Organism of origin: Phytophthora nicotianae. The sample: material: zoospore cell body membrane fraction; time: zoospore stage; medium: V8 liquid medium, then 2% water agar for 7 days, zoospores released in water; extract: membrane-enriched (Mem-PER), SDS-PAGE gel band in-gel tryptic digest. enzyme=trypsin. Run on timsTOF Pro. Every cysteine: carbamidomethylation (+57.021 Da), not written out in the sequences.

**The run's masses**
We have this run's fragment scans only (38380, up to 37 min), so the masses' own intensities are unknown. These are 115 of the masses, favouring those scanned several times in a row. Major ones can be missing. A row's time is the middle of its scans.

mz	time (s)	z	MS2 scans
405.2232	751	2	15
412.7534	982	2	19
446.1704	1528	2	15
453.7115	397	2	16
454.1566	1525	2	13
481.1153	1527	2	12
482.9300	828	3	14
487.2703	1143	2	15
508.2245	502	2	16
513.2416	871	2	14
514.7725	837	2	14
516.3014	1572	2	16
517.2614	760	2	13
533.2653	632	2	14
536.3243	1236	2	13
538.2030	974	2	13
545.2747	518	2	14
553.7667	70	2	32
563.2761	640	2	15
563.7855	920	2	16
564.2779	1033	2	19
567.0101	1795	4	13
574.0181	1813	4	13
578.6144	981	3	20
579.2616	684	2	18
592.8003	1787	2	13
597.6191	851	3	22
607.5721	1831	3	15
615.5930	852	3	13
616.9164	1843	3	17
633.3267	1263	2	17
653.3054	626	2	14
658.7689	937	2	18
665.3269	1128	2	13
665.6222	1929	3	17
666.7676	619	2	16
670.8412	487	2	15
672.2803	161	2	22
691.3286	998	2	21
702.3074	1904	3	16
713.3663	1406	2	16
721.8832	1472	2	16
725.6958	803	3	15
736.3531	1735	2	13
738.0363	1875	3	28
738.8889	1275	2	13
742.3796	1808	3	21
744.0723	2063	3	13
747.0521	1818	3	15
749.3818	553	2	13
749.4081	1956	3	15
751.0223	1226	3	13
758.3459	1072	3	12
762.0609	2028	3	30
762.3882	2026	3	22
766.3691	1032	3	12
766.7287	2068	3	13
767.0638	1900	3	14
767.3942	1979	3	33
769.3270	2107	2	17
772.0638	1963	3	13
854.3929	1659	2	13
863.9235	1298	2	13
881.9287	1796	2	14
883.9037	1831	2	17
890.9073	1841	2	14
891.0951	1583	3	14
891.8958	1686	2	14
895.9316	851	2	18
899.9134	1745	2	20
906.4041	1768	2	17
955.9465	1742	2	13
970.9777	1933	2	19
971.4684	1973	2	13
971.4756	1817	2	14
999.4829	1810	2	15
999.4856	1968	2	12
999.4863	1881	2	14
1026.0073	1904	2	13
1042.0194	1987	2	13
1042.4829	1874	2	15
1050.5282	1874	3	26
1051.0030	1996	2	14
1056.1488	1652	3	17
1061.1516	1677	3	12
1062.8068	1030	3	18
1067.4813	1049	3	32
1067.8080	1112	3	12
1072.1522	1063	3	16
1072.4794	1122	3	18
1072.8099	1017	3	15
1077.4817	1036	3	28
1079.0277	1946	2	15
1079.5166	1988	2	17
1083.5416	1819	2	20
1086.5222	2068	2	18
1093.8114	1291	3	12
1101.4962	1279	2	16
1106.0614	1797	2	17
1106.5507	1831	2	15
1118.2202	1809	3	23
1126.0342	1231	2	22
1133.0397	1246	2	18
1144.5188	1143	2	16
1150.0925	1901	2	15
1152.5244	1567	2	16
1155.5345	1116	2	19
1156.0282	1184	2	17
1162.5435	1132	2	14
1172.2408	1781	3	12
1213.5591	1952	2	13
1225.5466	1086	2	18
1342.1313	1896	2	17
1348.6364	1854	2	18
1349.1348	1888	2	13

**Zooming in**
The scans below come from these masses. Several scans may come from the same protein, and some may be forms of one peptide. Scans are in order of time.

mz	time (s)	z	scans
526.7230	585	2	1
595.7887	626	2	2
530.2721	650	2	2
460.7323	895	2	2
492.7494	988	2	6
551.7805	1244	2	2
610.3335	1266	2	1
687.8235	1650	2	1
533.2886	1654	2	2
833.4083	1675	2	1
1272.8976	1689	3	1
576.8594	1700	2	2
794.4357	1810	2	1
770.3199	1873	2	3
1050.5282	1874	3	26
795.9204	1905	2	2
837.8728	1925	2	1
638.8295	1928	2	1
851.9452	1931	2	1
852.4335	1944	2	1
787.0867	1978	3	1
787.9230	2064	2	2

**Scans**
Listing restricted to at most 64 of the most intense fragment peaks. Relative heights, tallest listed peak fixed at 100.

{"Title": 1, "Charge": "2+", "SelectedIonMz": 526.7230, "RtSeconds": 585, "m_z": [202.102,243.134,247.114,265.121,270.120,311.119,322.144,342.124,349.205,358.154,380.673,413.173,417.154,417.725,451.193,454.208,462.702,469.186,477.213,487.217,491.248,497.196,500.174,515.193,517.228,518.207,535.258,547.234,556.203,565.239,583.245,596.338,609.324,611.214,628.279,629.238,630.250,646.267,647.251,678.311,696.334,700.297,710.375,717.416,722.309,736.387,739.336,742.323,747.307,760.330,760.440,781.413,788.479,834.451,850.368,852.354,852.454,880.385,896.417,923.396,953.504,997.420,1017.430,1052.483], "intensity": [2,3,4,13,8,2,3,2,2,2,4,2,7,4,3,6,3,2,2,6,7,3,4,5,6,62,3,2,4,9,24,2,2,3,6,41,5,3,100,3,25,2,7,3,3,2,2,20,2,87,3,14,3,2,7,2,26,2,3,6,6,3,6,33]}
Peak assignments:
int LE 243.134
a2 265.121
y2 270.120
y6^2+ 380.673
y3 417.154
y4-CH4SO 454.208
int ETM[Oxidation]H 515.193
b4-H2O 517.228
y4 518.207
y5-CH4SO 583.245
y5-H2O 629.238
y5 647.251
y6-CH4SO 696.334
y6-H2O 742.323
y6 760.330
y7 923.396
ID: EYLETM[Oxidation]HN (prob. 0.99)

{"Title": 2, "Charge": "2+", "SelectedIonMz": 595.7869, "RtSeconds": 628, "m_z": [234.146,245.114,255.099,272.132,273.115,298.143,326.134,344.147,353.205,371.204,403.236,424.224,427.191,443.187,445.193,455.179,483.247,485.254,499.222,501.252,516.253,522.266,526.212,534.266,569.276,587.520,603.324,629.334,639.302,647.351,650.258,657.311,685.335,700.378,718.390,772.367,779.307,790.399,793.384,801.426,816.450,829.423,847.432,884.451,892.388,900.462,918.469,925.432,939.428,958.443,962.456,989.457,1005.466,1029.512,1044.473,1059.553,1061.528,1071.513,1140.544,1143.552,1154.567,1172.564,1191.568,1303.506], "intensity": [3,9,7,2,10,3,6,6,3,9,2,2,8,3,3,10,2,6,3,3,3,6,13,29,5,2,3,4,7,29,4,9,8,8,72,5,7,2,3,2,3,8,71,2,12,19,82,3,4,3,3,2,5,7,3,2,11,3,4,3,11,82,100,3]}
Peak assignments:
y2 234.146
a2 245.114
b2-H2O 255.099
b3-H2O 326.134
b3 344.147
y3 371.204
y7^2+ 424.224
b4-H2O 455.179
int ALYH 485.254
y4-H2O 516.253
y9-H2O^2+ 522.266
b5-H2O 526.212
y4 534.266
y5-H2O 629.334
b6-H2O 639.302
y5 647.351
b6 657.311
y6-H2O 700.378
y6 718.390
y7-H2O 829.423
y7 847.432
y8-H2O 900.462
y8 918.469
b8-H2O 939.428
b9 1044.473
y9 1061.528
ID: EE[Methyl]AEALYHSK (prob. 0.75); else E[Methyl]EAEALYHSK (prob. 0.15)

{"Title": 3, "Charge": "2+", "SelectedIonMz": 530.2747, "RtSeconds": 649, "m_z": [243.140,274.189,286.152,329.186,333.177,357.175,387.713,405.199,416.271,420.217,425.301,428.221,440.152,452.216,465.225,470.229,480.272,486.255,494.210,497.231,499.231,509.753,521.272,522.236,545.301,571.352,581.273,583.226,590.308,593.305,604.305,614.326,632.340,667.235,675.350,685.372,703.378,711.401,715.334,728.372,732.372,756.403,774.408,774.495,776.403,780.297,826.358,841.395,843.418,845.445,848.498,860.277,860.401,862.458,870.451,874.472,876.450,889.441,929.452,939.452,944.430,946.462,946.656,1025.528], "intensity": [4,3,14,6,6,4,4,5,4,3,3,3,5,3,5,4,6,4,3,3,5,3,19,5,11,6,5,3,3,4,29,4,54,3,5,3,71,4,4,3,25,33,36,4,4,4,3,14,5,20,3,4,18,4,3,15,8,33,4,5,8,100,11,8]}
Peak assignments:
y2 274.189
a4 329.186
b4 357.175
y8^2+ 387.713
y4 416.271
b5 428.221
y10-NH3^2+ 465.225
b6-H2O 497.231
precursor-H2O^2+ 521.272
y5 545.301
y6-H2O 614.326
y6 632.340
y7-H2O 685.372
y7 703.378
b8 715.334
y8-H2O 756.403
y8 774.408
y9 889.441
y10-NH3 929.452
y10 946.462
ID: IGDAASEAAVR (prob. 0.99)

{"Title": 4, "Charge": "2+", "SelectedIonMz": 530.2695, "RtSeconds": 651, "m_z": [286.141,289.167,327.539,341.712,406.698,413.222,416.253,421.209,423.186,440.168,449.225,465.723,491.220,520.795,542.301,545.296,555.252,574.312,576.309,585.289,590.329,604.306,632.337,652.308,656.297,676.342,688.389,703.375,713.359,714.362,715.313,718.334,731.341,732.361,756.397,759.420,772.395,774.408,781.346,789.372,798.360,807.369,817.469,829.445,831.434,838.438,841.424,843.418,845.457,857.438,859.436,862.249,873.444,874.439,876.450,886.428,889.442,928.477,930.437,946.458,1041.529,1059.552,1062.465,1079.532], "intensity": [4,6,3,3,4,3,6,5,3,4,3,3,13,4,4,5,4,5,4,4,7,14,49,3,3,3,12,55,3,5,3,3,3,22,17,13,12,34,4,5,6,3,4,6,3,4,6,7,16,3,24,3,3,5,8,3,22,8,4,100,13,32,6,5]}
The same precursor as scan 3 and at about the same time. Recurring here: scan 3's y5, y6, y7, y8, y9 and y10.
Peak assignments:
b3 286.141
y5 545.296
y6 632.337
y7 703.375
b8 715.313
y8-H2O 756.397
y8 774.408
y9 889.442
y10 946.458
ID: IGDAASEAAVR (prob. 0.90)

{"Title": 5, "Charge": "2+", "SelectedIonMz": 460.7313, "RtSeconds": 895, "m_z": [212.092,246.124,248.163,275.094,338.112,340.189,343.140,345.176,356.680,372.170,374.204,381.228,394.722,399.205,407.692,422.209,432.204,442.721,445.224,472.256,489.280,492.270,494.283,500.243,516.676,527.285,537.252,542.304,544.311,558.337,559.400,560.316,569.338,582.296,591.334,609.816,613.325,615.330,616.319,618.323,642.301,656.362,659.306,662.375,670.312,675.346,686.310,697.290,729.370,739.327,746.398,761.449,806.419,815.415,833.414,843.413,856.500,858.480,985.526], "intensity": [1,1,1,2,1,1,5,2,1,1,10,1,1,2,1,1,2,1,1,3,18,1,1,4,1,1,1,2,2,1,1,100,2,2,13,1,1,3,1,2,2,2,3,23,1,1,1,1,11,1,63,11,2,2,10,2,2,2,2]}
Peak assignments:
b3-H2O 343.140
int WAN 372.170
y4-NH3 472.256
y4 489.280
y5-H2O 542.304
y5 560.316
b6-NH3 642.301
b6 659.306
y6-NH3 729.370
y6 746.398
y7-H2O 815.415
y7 833.414
ID: SSWANLSR (prob. 0.99)

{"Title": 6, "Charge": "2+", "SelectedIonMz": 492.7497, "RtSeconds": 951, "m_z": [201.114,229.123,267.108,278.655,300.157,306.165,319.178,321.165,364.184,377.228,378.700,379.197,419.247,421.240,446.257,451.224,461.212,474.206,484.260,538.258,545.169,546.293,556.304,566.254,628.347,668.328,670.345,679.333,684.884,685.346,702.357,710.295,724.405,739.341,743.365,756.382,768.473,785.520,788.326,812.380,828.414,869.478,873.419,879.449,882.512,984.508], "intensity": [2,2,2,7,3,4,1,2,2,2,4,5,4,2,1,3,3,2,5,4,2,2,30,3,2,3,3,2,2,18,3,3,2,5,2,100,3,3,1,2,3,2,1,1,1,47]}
Peak assignments:
int EH 267.108
y4^2+ 278.655
b3 300.157
y2 306.165
y6^2+ 378.700
y3 419.247
y4 556.304
b5 566.254
y5-NH3 668.328
b6 679.333
y5 685.346
y6-NH3 739.341
y6 756.382
y7 869.478
ID: DIAEHLMR (prob. 0.99)

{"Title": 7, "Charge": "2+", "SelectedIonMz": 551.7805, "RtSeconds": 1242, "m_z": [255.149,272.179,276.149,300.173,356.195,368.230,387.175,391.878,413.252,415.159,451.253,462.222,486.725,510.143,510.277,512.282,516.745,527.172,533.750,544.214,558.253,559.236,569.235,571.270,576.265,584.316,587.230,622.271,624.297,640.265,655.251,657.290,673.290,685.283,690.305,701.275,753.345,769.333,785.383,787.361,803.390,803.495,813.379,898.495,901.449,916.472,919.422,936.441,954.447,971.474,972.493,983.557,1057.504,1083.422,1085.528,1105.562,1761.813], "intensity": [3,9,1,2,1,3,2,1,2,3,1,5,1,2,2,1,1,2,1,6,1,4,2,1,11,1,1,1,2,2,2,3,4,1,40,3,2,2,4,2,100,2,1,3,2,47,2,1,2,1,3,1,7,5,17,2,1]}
Peak assignments:
a2 272.179
b2 300.173
b3 413.252
int NNGE 415.159
y4 462.222
b4-NH3 510.277
y5-H2O 558.253
y5-NH3 559.236
y5 576.265
y6-NH3 673.290
y6 690.305
y7-H2O 785.383
y7 803.390
y8 916.472
ID: WLLNNGEEK (prob. 0.99)

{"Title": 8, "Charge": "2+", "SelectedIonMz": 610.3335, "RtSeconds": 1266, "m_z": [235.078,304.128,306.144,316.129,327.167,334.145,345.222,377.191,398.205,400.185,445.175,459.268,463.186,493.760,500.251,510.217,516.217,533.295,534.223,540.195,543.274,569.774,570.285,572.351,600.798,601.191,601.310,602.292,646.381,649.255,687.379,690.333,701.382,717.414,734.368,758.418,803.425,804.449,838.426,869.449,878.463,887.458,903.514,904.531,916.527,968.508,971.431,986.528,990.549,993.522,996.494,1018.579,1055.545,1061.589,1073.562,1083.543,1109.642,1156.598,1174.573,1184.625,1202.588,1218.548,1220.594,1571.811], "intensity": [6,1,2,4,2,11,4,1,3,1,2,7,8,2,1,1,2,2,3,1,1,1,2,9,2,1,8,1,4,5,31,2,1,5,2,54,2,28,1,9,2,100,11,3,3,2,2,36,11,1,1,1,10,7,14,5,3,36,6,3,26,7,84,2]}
Peak assignments:
b5-H2O 398.205
y5 533.295
y6 646.381
b8 687.379
y7 717.414
y8 804.449
y9 903.514
b11-H2O 968.508
b11 986.528
y10 990.549
b12-H2O 1055.545
y11 1061.589
b12 1073.562
ID: SAASVSALELGSK (prob. 0.99)

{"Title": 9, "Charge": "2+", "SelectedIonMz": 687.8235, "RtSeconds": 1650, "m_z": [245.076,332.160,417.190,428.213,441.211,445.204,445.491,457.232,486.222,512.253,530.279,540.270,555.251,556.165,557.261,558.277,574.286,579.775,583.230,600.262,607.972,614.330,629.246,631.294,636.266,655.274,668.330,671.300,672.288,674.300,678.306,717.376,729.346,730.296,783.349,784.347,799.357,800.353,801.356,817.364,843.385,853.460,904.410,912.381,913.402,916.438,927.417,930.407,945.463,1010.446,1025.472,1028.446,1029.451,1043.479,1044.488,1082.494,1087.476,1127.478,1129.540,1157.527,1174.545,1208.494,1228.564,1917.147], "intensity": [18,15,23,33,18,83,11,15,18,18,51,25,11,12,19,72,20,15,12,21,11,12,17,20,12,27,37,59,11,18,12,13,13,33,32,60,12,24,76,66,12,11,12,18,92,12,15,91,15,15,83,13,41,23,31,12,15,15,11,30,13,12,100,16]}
Peak assignments:
int DE 245.076
y3 332.160
y4-NH3 428.213
int VDEI 457.232
int DEIQ 486.222
a5 530.279
b5-H2O 540.270
y5-NH3 557.261
b5 558.277
y5 574.286
b6-H2O 668.330
y6-H2O 671.300
y6-NH3 672.288
b7-H2O 783.349
b7-NH3 784.347
y7-H2O 799.357
y7-NH3 800.353
b7 801.356
y7 817.364
b8-H2O 912.381
b8 930.407
b9-H2O 1025.472
b9 1043.479
a10 1129.540
b10 1157.527
y10 1174.545
b11 1228.564
ID: TVDEIQDELNAQ (prob. 0.99)

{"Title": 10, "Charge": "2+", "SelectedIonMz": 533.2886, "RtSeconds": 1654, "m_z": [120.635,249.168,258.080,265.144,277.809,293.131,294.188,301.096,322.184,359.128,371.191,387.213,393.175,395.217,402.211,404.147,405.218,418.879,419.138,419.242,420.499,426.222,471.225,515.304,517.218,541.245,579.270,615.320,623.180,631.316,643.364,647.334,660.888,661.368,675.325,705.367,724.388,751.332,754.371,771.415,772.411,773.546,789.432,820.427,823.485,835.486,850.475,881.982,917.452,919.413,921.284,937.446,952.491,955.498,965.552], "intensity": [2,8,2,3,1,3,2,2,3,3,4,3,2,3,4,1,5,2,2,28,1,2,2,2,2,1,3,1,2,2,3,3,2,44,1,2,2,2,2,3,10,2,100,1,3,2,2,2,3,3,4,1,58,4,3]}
Peak assignments:
y2 322.184
int QEL 371.191
y6^2+ 395.217
y3-NH3 402.211
b3 405.218
y3 419.242
y4-NH3 515.304
y5-H2O 643.364
b5 647.334
y5 661.368
y6-H2O 771.415
y6-NH3 772.411
y6 789.432
y7 952.491
ID: LYQELPFR (prob. 0.98)

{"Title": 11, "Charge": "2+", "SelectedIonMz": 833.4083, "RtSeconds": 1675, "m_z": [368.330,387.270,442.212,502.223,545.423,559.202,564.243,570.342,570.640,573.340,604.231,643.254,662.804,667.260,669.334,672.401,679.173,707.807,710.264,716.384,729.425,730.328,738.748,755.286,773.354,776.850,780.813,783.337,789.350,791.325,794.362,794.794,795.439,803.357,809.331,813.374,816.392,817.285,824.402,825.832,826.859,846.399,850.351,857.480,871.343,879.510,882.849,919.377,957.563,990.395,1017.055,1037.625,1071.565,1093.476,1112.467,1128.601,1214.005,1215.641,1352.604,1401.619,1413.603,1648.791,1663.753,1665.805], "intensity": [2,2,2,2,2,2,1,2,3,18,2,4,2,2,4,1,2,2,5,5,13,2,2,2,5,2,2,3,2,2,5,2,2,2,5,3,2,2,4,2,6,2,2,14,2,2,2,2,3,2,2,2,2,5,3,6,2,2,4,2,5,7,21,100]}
Peak assignments:
y3 387.270
y5 573.340
y6 672.401
b7 710.264
y7 729.425
b8-H2O 791.325
b8 809.331
precursor-H2O^2+ 824.402
y8 857.480
b9-H2O 919.377
y10 1071.565
b11 1093.476
y11 1128.601
y12 1215.641
precursor 1665.805
ID: SFSESGDVQGVGEVLR (prob. 0.99)

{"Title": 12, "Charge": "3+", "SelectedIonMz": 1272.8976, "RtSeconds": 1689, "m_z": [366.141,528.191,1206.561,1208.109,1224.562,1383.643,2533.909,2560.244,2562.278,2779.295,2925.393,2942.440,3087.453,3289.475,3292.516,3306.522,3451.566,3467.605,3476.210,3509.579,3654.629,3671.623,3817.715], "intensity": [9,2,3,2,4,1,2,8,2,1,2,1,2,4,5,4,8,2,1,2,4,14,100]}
Peak assignments: none made
ID: unidentified

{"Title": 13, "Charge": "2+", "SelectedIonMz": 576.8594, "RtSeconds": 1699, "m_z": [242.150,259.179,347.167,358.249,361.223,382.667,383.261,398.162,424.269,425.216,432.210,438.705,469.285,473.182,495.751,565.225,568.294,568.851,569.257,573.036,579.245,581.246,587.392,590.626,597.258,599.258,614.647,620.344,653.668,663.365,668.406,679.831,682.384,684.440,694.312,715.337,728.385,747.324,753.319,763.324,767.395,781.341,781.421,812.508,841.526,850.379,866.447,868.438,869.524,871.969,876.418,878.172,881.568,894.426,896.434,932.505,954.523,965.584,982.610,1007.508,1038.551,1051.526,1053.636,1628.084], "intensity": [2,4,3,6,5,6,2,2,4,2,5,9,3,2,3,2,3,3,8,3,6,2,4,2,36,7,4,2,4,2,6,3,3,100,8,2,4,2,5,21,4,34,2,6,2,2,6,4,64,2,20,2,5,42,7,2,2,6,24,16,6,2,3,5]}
Peak assignments:
int AIG 242.150
y3 361.223
b5 469.285
y5 587.392
y6 684.440
y7 812.508
y8 869.524
y9-NH3 965.584
y9 982.610
y10 1053.636
ID: VAIGQPIISVR (prob. 0.99)

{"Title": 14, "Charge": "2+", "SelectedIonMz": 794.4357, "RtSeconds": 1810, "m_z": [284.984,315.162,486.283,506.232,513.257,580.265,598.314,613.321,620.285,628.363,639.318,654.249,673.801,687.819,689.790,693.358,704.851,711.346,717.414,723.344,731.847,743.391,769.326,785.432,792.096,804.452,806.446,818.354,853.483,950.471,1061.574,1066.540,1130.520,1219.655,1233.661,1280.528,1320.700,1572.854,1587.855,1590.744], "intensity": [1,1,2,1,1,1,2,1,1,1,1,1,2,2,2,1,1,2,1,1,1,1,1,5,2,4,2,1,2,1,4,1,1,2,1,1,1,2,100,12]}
Relative to scan 8, this peptide measures about 368.20 Da heavier. The peaks in common include that scan's y7, y8 and y11.
Peak assignments:
b7 598.314
y6-H2O 628.363
y7 717.414
precursor-H2O^2+ 785.432
y8 804.452
y11 1061.574
y13 1219.655
y14 1320.700
precursor 1587.855
ID: PGLTSAASVSALELGSK (prob. 0.85)

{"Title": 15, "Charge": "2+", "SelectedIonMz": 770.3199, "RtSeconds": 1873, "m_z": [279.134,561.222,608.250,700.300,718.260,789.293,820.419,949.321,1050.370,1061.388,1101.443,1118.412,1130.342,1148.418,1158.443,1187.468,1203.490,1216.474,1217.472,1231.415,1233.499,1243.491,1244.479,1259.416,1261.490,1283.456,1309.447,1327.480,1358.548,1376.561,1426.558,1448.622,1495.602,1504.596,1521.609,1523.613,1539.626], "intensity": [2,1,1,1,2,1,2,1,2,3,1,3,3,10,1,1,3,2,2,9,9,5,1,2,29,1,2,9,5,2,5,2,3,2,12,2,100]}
Peak assignments: none made
ID: no peptide assigned

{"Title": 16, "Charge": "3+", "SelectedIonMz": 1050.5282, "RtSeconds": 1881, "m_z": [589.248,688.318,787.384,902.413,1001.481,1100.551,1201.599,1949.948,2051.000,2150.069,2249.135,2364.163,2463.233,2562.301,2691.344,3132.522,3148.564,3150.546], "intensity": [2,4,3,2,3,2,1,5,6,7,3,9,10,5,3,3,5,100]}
Peak assignments:
b24-NH3 2463.233
ID: DAVTSEAFMSAVSYAKAQVLVHSSKSYDR isolated at M+2 (prob. 0.30)

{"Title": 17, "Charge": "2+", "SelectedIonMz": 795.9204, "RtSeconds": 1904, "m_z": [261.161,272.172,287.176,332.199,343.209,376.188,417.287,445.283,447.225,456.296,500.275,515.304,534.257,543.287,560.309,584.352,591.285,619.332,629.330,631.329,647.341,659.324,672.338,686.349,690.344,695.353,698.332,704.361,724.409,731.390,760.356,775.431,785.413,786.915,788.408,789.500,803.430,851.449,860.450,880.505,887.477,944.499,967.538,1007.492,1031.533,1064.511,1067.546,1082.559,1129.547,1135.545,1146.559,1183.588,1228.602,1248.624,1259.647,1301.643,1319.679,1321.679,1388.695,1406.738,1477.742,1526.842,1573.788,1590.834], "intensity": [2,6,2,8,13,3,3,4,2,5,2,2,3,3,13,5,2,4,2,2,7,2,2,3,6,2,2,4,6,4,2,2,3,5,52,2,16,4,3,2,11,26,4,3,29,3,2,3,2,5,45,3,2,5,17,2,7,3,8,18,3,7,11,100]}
Peak assignments:
int FI 261.161
y2 272.172
b3 332.199
y3 343.209
int FID 376.188
a4 417.287
b4 445.283
int AFID 447.225
y4 456.296
b5 560.309
y5 584.352
b6-H2O 629.330
b6 647.341
b7-H2O 686.349
y13-NH3^2+ 695.353
b7 704.361
y7-CH4SO 724.409
y6 731.390
a8 775.431
b8-H2O 785.413
precursor-H2O^2+ 786.915
y7 788.408
b8 803.430
b9 860.450
y9-CH4SO 880.505
y8 887.477
y9 944.499
y10-CH4SO 967.538
b10 1007.492
y10 1031.533
y11-CH4SO 1082.559
b11 1135.545
y11 1146.559
b12 1248.624
y12 1259.647
b13 1319.679
y13-H2O 1388.695
y14 1477.742
precursor 1590.834
ID: LAFIDSGVGM[Oxidation]QLAPR (prob. 0.99)

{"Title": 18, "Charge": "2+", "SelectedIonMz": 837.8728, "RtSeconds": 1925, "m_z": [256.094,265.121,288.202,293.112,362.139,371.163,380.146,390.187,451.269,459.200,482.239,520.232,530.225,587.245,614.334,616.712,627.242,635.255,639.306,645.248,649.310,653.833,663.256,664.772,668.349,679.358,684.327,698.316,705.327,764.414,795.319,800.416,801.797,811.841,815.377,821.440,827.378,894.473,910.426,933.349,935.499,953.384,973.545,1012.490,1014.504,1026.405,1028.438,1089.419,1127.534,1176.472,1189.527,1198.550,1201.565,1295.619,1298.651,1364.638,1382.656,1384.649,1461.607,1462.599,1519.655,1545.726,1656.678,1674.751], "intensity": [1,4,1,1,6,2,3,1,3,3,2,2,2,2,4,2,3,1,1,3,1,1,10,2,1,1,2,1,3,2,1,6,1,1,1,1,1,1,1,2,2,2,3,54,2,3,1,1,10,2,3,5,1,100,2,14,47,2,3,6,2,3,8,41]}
Peak assignments:
a2 265.121
y2 288.202
b2 293.112
b3-H2O 362.139
b3 380.146
y3 451.269
b5-H2O 530.225
y4 614.334
y10-H2O^2+ 639.306
b6-H2O 645.248
b6 663.256
y5 800.416
y7 1012.490
y8 1127.534
y9 1198.550
y10 1295.619
y11-H2O 1364.638
y11 1382.656
y12 1545.726
precursor 1674.751
ID: EYSPADPDWYYIR (prob. 0.99)

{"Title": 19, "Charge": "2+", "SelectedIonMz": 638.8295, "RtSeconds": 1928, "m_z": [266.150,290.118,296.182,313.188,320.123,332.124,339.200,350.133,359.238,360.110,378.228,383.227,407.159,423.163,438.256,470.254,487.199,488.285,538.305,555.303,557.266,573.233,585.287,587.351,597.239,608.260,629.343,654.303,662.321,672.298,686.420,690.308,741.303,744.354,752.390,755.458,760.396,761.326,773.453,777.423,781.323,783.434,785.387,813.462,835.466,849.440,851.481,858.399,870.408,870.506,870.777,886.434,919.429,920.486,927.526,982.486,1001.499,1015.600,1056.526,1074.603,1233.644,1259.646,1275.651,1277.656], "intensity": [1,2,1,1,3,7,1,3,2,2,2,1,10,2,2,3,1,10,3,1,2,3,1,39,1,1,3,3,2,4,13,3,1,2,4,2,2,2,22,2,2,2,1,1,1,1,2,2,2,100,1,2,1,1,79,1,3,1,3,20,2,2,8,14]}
Peak assignments:
b3-H2O 332.124
b3 350.133
y3 359.238
y7-H2O^2+ 378.228
int PSVV 383.227
b4 407.159
y4 488.285
b6-H2O 573.233
y5 587.351
b7-H2O 672.298
y6 686.420
b7 690.308
y7 773.453
y8 870.506
y9 927.526
y10 1074.603
ID: DSFGPSVVEALR (prob. 0.99)

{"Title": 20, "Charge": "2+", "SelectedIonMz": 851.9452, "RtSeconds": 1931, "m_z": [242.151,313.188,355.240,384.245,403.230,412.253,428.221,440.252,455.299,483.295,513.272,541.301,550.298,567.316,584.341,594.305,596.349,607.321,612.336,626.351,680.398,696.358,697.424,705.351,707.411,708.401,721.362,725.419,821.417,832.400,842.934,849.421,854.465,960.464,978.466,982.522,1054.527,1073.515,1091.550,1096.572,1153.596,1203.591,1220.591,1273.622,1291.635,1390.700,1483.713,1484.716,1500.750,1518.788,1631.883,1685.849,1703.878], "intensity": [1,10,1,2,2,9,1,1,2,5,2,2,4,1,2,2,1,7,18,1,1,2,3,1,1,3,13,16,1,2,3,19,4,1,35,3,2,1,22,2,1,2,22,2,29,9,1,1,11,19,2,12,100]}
Peak assignments:
int LQ 242.151
b3 313.188
y3 403.230
b4 412.253
a5 455.299
b5 483.295
y4 550.298
a6 584.341
y5 607.321
b6 612.336
a7 697.424
b7-H2O 707.411
b7-NH3 708.401
y6 721.362
b7 725.419
y7-NH3 832.400
precursor-H2O^2+ 842.934
y7 849.421
b8 854.465
y8-H2O 960.464
y8 978.466
b9 982.522
y9 1091.550
b10 1096.572
b11 1153.596
y10 1220.591
y11-H2O 1273.622
y11 1291.635
y12 1390.700
y13-H2O 1500.750
ID: ALQVAEIEQNGFLDR (prob. 0.99)

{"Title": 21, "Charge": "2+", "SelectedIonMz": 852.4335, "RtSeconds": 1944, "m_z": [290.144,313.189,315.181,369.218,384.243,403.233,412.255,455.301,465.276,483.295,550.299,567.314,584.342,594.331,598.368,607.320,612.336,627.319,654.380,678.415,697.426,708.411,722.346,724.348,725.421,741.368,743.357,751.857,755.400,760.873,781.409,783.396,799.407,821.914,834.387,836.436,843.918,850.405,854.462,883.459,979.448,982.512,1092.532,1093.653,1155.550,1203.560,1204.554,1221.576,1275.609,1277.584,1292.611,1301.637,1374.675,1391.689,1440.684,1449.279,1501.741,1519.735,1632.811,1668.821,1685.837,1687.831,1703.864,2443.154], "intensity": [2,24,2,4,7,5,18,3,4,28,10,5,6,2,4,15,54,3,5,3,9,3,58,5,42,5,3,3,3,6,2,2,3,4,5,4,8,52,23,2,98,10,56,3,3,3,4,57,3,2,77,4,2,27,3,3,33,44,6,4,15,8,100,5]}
Against scan 20, this peptide measures about 0.98 Da heavier. Shared peaks include scan 20's b5, b6, b7, b8, b9, y3, y4 and y5. Moved by the same mass: that scan's y6 to 722.346, y7 to 850.405, y8 to 979.448, y9 to 1092.532, y10 to 1221.576.
Peak assignments:
y2 290.144
b3 313.189
y3 403.233
b4 412.255
a5 455.301
b5 483.295
y4 550.299
a6 584.342
y5 607.320
b6 612.336
a7 697.426
y6 722.346
b7 725.421
y13-NH3^2+ 751.857
precursor-NH3^2+ 843.918
y7 850.405
b8 854.462
y8 979.448
b9 982.512
y9 1092.532
y10-H2O 1203.560
y10-NH3 1204.554
y10 1221.576
y11 1292.611
b12 1301.637
y12 1391.689
y13-H2O 1501.741
y13 1519.735
y14 1632.811
precursor 1703.864
ID: ALQVAEIEQN[Deamidated]GFLDR (prob. 0.99)

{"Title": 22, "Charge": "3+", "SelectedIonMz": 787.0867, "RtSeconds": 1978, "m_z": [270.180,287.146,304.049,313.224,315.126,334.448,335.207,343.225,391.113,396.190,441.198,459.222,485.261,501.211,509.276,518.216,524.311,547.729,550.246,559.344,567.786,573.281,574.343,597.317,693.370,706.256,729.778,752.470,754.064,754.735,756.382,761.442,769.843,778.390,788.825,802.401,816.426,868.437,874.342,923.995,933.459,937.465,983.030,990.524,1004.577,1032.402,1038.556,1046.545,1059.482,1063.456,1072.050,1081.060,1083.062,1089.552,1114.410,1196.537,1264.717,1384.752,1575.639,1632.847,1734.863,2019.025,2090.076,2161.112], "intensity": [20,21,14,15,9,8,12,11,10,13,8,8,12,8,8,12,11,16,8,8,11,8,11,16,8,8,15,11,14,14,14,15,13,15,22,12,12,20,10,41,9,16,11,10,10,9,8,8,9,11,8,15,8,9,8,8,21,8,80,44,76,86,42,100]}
Peak assignments:
b3 270.180
y21^3+ 754.064
y16^2+ 923.995
y20-H2O^2+ 1072.050
y20^2+ 1081.060
b11 1089.552
y12 1384.752
y14 1632.847
y18 2019.025
y19 2090.076
y20 2161.112
ID: VVAAGDITTFNIQHGYVEGLVR (prob. 0.90)

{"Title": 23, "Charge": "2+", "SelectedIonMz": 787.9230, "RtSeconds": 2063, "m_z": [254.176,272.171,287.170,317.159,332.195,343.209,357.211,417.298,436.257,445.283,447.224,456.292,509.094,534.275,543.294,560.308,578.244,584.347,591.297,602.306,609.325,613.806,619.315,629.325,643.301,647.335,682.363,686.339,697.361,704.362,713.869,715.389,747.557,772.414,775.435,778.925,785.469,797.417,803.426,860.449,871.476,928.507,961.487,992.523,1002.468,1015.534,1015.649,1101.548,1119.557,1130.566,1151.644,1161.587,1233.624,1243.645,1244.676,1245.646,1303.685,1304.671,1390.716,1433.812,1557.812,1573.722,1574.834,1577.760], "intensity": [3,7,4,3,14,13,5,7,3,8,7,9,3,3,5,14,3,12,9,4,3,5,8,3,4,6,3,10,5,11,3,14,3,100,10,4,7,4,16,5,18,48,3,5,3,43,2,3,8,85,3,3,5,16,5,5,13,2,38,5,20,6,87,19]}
Against scan 17, this peptide measures about 15.99 Da lighter. Shared peaks include scan 17's b6, b7, b8, b9, y2, y3, y4 and y5. Shifted by that mass: scan 17's b11 to 1119.557, b13 to 1303.685, y6 to 715.389, y7 to 772.414, y8 to 871.476.
Peak assignments:
y2 272.171
b3 332.195
y3 343.209
b4 445.283
int AFID 447.224
y4 456.292
b5 560.308
y5 584.347
y12-NH3^2+ 613.806
b6-H2O 629.325
b6 647.335
b7-H2O 686.339
b7 704.362
y6 715.389
y7 772.414
a8 775.435
precursor-H2O^2+ 778.925
b8 803.426
b9 860.449
y8 871.476
y9 928.507
y10 1015.534
b11-H2O 1101.548
b11 1119.557
y11 1130.566
y12 1243.645
b13 1303.685
y13 1390.716
precursor 1574.834
ID: LAFIDSGVGMQLAPR (prob. 0.99)

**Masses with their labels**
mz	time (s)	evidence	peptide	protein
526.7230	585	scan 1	EYLETM[Oxidation]HN	Glycerol-3-phosphate dehydrogenase (W2GX94)
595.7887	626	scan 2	EE[Methyl]AEALYHSK (site uncertain)	-
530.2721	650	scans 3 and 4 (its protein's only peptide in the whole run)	IGDAASEAAVR	D-3-phosphoglycerate dehydrogenase (W2MWF6) (rests on one peptide)
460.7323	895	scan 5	SSWANLSR	Hexose transporter 1 (W2FYX0)
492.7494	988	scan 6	DIAEHLMR	Glycerol-3-phosphate dehydrogenase (W2GX94)
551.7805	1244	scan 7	WLLNNGEEK	Hexose transporter 1 (W2FYX0)
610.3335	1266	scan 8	SAASVSALELGSK	Hexose transporter 1 (W2FYX0)
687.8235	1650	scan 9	TVDEIQDELNAQ	Hexose transporter 1 (W2FYX0)
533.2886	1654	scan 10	LYQELPFR	Hexose transporter 1 (W2FYX0)
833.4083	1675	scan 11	SFSESGDVQGVGEVLR	Hexose transporter 1 (W2FYX0)
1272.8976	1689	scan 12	unknown	-
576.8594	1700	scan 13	VAIGQPIISVR	60S ribosomal protein L10 (W2K750)
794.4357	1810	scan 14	PGLTSAASVSALELGSK	Hexose transporter 1 (W2FYX0)
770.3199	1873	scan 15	unknown	-
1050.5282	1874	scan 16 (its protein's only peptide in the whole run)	DAVTSEAFMSAVSYAKAQVLVHSSKSYDR isolated at M+2 (only a guess)	Uncharacterized protein (W2P647), if the peptide is right (rests on one peptide)
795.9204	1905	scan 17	LAFIDSGVGM[Oxidation]QLAPR	Glycerol-3-phosphate dehydrogenase (W2GX94)
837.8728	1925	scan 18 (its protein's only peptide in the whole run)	EYSPADPDWYYIR	40S ribosomal protein S19-1 (A0A0W8BY81) (rests on one peptide)
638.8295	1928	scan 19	DSFGPSVVEALR	60S ribosomal protein L10 (W2K750)
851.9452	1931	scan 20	ALQVAEIEQNGFLDR	Glycerol-3-phosphate dehydrogenase (W2GX94)
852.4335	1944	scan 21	ALQVAEIEQN[Deamidated]GFLDR	Glycerol-3-phosphate dehydrogenase (W2GX94)
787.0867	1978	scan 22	VVAAGDITTFNIQHGYVEGLVR	H-or Na-translocating F-type (A0A0W8C574)
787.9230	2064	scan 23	LAFIDSGVGMQLAPR	Glycerol-3-phosphate dehydrogenase (W2GX94)

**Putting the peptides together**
- Scans 1, 6, 17, 20, 21 and 23: 4 peptides of Glycerol-3-phosphate dehydrogenase (AM587_10005591, W2GX94). These scans cover residues 500-507, 513-527, 569-583 and 608-615 of its 615 residues.
- Scans 5, 7, 8, 9, 10, 11 and 14: 7 peptides of Hexose transporter 1 (L915_17598, W2FYX0). These scans cover residues 29-45, 77-84, 107-114, 325-333, 359-374 and 567-578 of its 578 residues.
- Scans 13 and 19: 2 peptides of 60S ribosomal protein L10 (L914_19320, W2K750). These scans cover residues 129-139 and 142-153 of its 208 residues.